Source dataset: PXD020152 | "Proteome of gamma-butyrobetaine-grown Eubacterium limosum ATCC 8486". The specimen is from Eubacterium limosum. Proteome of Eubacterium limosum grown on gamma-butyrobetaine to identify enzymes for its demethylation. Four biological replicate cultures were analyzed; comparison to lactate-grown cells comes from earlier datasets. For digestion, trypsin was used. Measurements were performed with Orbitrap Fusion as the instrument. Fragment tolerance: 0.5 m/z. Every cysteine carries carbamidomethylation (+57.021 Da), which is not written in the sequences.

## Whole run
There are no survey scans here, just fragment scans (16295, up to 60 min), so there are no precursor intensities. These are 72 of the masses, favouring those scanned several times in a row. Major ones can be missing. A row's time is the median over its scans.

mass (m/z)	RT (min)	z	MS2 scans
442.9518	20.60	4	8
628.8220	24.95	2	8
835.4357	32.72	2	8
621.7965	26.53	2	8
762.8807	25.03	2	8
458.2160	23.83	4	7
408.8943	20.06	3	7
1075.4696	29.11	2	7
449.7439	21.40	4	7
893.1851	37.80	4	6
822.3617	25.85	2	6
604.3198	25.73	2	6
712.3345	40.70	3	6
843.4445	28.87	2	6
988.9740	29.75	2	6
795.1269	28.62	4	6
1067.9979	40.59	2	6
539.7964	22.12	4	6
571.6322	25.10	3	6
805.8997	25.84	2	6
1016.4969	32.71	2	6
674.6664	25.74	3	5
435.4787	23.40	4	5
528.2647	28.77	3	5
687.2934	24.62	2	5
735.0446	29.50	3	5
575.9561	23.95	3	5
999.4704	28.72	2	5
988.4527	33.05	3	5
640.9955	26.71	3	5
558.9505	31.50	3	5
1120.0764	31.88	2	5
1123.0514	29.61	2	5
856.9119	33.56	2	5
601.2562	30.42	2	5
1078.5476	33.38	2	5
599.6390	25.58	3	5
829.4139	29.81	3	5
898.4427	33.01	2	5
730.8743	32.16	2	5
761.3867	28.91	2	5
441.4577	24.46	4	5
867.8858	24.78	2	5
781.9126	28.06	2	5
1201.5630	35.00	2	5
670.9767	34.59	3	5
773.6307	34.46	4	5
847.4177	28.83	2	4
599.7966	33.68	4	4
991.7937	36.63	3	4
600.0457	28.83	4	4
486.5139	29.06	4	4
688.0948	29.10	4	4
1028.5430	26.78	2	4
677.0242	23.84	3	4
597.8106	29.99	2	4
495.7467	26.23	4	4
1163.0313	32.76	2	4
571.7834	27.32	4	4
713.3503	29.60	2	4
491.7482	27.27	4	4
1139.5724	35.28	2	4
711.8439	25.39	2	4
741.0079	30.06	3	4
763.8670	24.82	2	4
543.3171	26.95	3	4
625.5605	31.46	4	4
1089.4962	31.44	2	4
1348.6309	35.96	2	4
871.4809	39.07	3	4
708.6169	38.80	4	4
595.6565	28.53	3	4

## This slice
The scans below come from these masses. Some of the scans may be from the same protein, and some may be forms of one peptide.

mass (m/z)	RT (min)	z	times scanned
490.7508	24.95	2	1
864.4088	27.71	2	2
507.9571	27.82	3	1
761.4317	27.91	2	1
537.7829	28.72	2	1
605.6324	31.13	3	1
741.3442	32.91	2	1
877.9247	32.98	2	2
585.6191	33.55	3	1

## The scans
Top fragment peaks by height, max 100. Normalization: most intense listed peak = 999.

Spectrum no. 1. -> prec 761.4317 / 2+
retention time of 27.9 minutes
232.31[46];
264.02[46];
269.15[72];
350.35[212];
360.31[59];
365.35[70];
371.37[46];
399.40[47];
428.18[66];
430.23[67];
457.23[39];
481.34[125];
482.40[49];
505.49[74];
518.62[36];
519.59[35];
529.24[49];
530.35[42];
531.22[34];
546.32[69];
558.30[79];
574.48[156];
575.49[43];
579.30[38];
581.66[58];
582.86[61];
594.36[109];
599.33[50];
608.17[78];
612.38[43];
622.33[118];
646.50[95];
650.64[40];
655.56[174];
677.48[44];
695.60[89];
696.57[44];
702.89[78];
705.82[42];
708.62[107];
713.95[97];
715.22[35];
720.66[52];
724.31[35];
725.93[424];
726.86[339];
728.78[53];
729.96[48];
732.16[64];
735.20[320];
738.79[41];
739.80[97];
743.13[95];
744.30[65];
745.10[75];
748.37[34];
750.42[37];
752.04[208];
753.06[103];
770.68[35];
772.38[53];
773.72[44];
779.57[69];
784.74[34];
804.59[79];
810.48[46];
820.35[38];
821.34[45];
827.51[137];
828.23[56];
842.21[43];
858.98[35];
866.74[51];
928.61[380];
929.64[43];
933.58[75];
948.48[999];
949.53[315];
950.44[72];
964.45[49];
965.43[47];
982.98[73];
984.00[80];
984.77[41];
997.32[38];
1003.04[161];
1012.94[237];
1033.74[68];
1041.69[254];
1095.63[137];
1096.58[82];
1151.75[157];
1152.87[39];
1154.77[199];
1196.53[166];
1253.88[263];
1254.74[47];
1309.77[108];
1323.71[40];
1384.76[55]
Best hit: HMVIITGGTGLAPVR
Estimated probability: 99%
From: Anaerobic sulfite reductase subunit AsrB (asrB, A0AAC9W424)
Annotation: y3 at 371.37, y6 at 612.38, y9 at 827.51, y10 at 928.61, y11 at 1041.69, y12 at 1154.77, y13 at 1253.88, b2 at 269.15, b4 at 481.34, b5 at 594.36, b6 at 695.60, b12 at 1151.75, y9-NH3 at 810.48, b3-H2O at 350.35, b6-H2O at 677.48, b4 iso1 at 482.40, y10 iso1 at 929.64, b12 iso1 at 1152.87, y13 iso1 at 1254.74

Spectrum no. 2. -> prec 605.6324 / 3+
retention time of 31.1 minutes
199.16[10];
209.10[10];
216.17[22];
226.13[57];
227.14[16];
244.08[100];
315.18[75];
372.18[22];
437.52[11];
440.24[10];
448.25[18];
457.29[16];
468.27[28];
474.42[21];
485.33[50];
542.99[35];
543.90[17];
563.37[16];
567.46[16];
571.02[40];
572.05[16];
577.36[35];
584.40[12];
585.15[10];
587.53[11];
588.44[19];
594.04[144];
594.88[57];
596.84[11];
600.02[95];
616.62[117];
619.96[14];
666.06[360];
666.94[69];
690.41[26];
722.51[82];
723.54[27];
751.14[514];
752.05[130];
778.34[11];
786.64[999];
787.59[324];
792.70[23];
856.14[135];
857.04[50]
Best hit: NEAGIVFHQELESWR
Estimated probability: 99%
From: Anaerobic sulfite reductase subunit AsrB (asrB, A0AAC9W424)
Annotation: y4 at 577.36, y5 at 690.41, y7 2+ at 474.42, y8 2+ at 542.99, y9 2+ at 616.62, y10 2+ at 666.06, y11 2+ at 722.51, y12 2+ at 751.14, y13 2+ at 786.64, b2 at 244.08, b3 at 315.18, b4 at 372.18, b5 at 485.33, b2-H2O at 226.13, b5-NH3 at 468.27, a2 at 216.17, precursor-H2O 3+ at 600.02

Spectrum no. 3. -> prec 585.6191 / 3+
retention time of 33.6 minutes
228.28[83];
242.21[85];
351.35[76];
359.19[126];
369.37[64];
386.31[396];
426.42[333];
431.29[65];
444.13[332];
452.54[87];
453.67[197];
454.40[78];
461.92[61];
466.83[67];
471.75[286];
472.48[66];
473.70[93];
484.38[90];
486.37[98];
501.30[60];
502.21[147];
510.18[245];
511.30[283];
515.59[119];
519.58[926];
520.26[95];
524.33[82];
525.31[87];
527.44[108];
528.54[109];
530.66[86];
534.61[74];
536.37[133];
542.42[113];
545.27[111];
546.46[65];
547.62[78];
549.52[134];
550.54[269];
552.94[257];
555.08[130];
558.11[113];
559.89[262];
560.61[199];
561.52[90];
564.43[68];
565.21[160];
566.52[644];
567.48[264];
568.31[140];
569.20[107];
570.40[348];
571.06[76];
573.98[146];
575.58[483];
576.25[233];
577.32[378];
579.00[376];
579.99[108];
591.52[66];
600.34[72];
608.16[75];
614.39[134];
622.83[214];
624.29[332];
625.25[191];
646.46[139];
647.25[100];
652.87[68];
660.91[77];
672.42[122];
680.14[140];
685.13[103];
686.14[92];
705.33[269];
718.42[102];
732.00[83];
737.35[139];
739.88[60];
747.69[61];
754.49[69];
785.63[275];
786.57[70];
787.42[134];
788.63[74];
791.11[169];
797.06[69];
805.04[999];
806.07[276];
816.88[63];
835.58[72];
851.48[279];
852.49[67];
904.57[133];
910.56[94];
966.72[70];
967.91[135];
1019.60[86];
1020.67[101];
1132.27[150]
Best hit: NPDYVESVNLICGFK
Estimated probability: 99%
From: Anaerobic sulfite reductase subunit AsrB (asrB, A0AAC9W424)
Annotation: y3 at 351.35, y4 at 511.30, y5 at 624.29, y6 at 737.35, y6 2+ at 369.37, y7 at 851.48, y7 2+ at 426.42, y9 2+ at 519.58, b6 at 718.42, b8 at 904.57, b10 2+ at 566.52, b11 2+ at 622.83, b14 2+ at 805.04, y7 iso1 at 852.49

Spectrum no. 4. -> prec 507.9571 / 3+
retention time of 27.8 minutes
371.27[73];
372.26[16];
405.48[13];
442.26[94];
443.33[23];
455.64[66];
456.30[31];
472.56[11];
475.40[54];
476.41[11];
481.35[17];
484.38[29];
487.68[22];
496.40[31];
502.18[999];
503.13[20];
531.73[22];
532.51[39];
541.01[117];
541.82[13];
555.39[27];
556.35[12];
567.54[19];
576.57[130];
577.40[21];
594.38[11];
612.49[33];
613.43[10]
Best hit: HMVIITGGTGLAPVR
Estimated probability: 99%
From: Anaerobic sulfite reductase subunit AsrB (asrB, A0AAC9W424)
Annotation: y3 at 371.27, y4 at 442.26, y5 at 555.39, y6 at 612.49, b10 2+ at 484.38, b11 2+ at 541.01, b12 2+ at 576.57, precursor-H2O 3+ at 502.18, y3 iso1 at 372.26, y4 iso1 at 443.33, y5 iso1 at 556.35, y6 iso1 at 613.43

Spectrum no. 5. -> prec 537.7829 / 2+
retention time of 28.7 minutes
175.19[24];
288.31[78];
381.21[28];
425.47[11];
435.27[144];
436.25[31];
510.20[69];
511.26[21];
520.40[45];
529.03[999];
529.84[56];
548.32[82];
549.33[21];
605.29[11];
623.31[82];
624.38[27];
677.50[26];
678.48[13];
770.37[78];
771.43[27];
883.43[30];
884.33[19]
Best hit: QPGDELFLR
Estimated probability: 99%
From: Anaerobic sulfite reductase subunit AsrB (asrB, A0AAC9W424)
Annotation: y1 at 175.19, y2 at 288.31, y3 at 435.27, y4 at 548.32, y5 at 677.50, b4-NH3 at 381.21, b5-NH3 at 510.20, b6-NH3 at 623.31, b7-NH3 at 770.37, b8-NH3 at 883.43, precursor-H2O 2+ at 529.03, y3 iso1 at 436.25, b5-NH3 iso1 at 511.26, y4 iso1 at 549.33, b6-NH3 iso1 at 624.38, y5 iso1 at 678.48, b7-NH3 iso1 at 771.43, b8-NH3 iso1 at 884.33

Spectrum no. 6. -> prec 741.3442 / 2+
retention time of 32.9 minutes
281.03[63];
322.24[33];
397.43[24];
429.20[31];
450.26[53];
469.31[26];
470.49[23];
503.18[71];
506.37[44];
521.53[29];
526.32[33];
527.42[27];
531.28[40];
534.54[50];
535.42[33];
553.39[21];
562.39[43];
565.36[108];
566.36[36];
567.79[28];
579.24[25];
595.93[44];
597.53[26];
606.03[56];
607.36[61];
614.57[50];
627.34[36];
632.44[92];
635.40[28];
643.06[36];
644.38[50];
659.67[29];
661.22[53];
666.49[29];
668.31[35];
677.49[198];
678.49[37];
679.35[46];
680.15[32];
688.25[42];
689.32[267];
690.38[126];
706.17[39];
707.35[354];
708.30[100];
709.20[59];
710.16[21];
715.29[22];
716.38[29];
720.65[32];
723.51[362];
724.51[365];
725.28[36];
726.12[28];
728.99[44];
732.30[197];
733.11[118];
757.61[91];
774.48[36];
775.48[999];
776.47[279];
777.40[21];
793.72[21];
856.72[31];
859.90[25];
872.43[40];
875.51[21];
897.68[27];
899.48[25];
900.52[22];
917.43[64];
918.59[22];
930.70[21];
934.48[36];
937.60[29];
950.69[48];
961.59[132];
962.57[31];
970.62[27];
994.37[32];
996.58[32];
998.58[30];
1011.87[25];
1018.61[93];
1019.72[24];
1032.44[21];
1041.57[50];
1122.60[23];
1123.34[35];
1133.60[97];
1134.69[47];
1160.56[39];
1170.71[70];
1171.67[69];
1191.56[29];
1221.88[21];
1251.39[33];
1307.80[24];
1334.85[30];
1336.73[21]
Best hit: GAYGN[Deamidated]GWPIDQFR
Estimated probability: 98%
From: Anaerobic sulfite reductase subunit AsrB (asrB, A0AAC9W424)
Annotation: y2 at 322.24, y3 at 450.26, y4 at 565.36, y6 at 775.48, y7 at 961.59, y8 at 1018.61, y9 at 1133.60, y11 2+ at 677.49, b7 at 707.35, b9 at 917.43, b10 at 1032.44, b11 at 1160.56, b6-H2O at 503.18, b7-H2O at 689.32, b9-H2O at 899.48, precursor-H2O 2+ at 732.30, y4 iso1 at 566.36, b7-H2O iso1 at 690.38, b7 iso1 at 708.30, y6 iso1 at 776.47, b9 iso1 at 918.59, y7 iso1 at 962.57, y8 iso1 at 1019.72, y9 iso1 at 1134.69

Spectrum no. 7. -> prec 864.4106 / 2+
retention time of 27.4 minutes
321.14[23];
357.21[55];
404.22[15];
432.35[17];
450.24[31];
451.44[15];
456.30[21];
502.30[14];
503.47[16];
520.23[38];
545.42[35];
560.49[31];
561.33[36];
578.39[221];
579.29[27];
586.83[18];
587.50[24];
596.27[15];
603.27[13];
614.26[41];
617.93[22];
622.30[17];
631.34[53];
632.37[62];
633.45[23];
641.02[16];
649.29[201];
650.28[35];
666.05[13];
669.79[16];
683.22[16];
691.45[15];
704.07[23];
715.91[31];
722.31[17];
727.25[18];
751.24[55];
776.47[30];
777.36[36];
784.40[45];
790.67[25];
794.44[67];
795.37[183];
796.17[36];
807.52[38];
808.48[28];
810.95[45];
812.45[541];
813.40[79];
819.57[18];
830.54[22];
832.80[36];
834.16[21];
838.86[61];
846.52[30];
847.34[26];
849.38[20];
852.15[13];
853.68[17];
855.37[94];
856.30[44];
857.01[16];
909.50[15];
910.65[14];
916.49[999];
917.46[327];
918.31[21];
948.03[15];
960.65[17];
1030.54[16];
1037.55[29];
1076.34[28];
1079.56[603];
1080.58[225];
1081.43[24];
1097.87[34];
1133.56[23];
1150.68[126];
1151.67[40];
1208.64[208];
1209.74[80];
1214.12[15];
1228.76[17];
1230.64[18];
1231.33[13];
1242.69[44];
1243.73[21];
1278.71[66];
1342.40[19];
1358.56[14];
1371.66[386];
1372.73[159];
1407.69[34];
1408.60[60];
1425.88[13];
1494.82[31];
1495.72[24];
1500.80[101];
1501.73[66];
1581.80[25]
Best hit: NLEYEYPQIQESSK
Estimated probability: 99%
From: Lipoprotein (B2M23_08555, A0AAC9QTV5)
Annotation: y3 at 321.14, y4 at 450.24, y5 at 578.39, y6 at 691.45, y8 at 916.49, y9 at 1079.56, y10 at 1208.64, y11 at 1371.66, y12 at 1500.80, y13 2+ at 807.52, b3 at 357.21, b4 at 520.23, b5 at 649.29, b6 at 812.45, b8 at 1037.55, b9 at 1150.68, b10 at 1278.71, b11 at 1407.69, b12 at 1494.82, b13 at 1581.80, y5-NH3 at 561.33, b5-H2O at 631.34, b5-NH3 at 632.37, b6-H2O at 794.44, b6-NH3 at 795.37, b9-NH3 at 1133.56, a6 at 784.40, precursor-H2O 2+ at 855.37, y5 iso1 at 579.29, b5-NH3 iso1 at 633.45, b5 iso1 at 650.28, b6-NH3 iso1 at 796.17, b6 iso1 at 813.40, y8 iso1 at 917.46, y9 iso1 at 1080.58, b9 iso1 at 1151.67, y10 iso1 at 1209.74, y11 iso1 at 1372.73, b12 iso1 at 1495.72, y12 iso1 at 1501.73

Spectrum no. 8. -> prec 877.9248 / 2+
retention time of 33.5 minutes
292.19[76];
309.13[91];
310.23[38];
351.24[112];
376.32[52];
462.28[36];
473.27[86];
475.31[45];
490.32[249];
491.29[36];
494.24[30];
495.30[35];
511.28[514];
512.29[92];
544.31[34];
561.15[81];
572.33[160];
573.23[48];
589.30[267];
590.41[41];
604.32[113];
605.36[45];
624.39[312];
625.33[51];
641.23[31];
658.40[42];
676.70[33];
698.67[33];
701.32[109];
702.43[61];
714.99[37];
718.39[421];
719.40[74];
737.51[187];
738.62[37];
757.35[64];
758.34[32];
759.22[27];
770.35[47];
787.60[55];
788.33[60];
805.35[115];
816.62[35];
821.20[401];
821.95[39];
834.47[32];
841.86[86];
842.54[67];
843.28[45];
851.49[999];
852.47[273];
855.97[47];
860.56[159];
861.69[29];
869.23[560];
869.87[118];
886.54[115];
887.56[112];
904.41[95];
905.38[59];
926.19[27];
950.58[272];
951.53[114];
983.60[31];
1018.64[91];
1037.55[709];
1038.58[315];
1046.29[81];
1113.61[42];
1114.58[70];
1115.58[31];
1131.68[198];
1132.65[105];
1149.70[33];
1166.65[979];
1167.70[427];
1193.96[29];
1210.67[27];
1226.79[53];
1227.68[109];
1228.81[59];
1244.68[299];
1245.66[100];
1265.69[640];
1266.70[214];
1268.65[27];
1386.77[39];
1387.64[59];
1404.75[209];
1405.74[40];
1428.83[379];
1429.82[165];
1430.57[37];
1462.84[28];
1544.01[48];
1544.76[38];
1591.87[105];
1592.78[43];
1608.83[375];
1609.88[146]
The same neutral mass as scan 3, at another charge and at about the same time. Recurring here: scan 3's b6, b8, y3, y4, y5, y6 and y7.
Best hit: NPDYVESVNLICGFK
Estimated probability: 99%
From: Anaerobic sulfite reductase subunit AsrB (asrB, A0AAC9W424)
Annotation: y3 at 351.24, y4 at 511.28, y5 at 624.39, y6 at 737.51, y7 at 851.49, y8 at 950.58, y9 at 1037.55, y10 at 1166.65, y11 at 1265.69, y12 at 1428.83, y12 2+ at 714.99, y14 2+ at 821.20, b4 at 490.32, b5 at 589.30, b6 at 718.39, b7 at 805.35, b8 at 904.41, b9 at 1018.64, b10 at 1131.68, b11 at 1244.68, b12 at 1404.75, b14 at 1608.83, y4-NH3 at 494.24, y7-NH3 at 834.47, y10-NH3 at 1149.70, b3-H2O at 309.13, b4-NH3 at 473.27, b5-NH3 at 572.33, b6-NH3 at 701.32, b7-NH3 at 788.33, b8-H2O at 886.54, b10-H2O at 1113.61, b10-NH3 at 1114.58, b11-H2O at 1226.79, b11-NH3 at 1227.68, b12-H2O at 1386.77, b12-NH3 at 1387.64, b14-NH3 at 1591.87, a4 at 462.28, precursor-H2O 2+ at 869.23, b4 iso1 at 491.29, y4 iso1 at 512.29, b5-NH3 iso1 at 573.23, b5 iso1 at 590.41, y5 iso1 at 625.33, b6-NH3 iso1 at 702.43, y6 iso1 at 738.62, y7 iso1 at 852.47, b8 iso1 at 905.38, y8 iso1 at 951.53, y9 iso1 at 1038.58, b10-NH3 iso1 at 1115.58, b10 iso1 at 1132.65, y10 iso1 at 1167.70, b11-NH3 iso1 at 1228.81, b11 iso1 at 1245.66, y11 iso1 at 1266.70, b12 iso1 at 1405.74, y12 iso1 at 1429.82, b14-NH3 iso1 at 1592.78, b14 iso1 at 1609.88

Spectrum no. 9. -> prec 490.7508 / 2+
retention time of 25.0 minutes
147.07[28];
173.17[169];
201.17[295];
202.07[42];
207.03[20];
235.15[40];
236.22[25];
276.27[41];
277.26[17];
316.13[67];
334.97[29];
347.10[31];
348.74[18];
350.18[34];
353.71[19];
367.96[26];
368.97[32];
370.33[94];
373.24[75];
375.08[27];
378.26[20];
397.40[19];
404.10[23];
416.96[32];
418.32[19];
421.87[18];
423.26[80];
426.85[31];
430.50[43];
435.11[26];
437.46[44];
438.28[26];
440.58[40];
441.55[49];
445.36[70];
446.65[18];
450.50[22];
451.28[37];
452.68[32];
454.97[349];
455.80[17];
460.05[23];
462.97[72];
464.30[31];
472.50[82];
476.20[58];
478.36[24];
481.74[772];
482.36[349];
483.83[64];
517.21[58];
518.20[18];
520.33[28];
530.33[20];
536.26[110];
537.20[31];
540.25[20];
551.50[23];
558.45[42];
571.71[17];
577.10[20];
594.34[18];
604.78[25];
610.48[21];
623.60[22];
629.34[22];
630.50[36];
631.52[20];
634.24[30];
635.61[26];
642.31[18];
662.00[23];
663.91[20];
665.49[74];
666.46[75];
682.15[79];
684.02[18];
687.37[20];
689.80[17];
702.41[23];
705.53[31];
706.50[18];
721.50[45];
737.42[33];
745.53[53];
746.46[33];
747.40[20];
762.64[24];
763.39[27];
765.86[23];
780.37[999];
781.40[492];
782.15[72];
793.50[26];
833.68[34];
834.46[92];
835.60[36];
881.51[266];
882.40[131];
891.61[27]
Best hit: VTDEIFEK
Estimated probability: 99%
From: Anaerobic sulfite reductase subunit AsrB (asrB, A0AAC9W424)
Annotation: y1 at 147.07, y2 at 276.27, y3 at 423.26, y4 at 536.26, y5 at 665.49, y6 at 780.37, y7 at 881.51, b2 at 201.17, b3 at 316.13, b7 at 834.46, y6-NH3 at 763.39, a2 at 173.17, precursor-H2O 2+ at 481.74, y4 iso1 at 537.20, y6 iso1 at 781.40, b7 iso1 at 835.60, y7 iso1 at 882.40

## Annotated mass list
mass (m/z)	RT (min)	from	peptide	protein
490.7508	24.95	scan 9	VTDEIFEK	asrB
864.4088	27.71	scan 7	NLEYEYPQIQESSK	Lipoprotein (A0AAC9QTV5)
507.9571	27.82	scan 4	HMVIITGGTGLAPVR	asrB
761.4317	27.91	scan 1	HMVIITGGTGLAPVR	asrB
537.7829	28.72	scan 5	QPGDELFLR	asrB
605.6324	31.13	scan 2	NEAGIVFHQELESWR	asrB
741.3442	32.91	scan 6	GAYGN[Deamidated]GWPIDQFR	asrB
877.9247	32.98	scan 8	NPDYVESVNLICGFK	asrB
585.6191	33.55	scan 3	NPDYVESVNLICGFK	asrB

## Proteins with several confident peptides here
- Scans 1, 2, 3, 4, 5, 6, 8 and 9: 6 peptides of Anaerobic sulfite reductase subunit AsrB (asrB, A0AAC9W424). These scans cover residues 71-100, 103-117 and 126-155 of its 263 residues.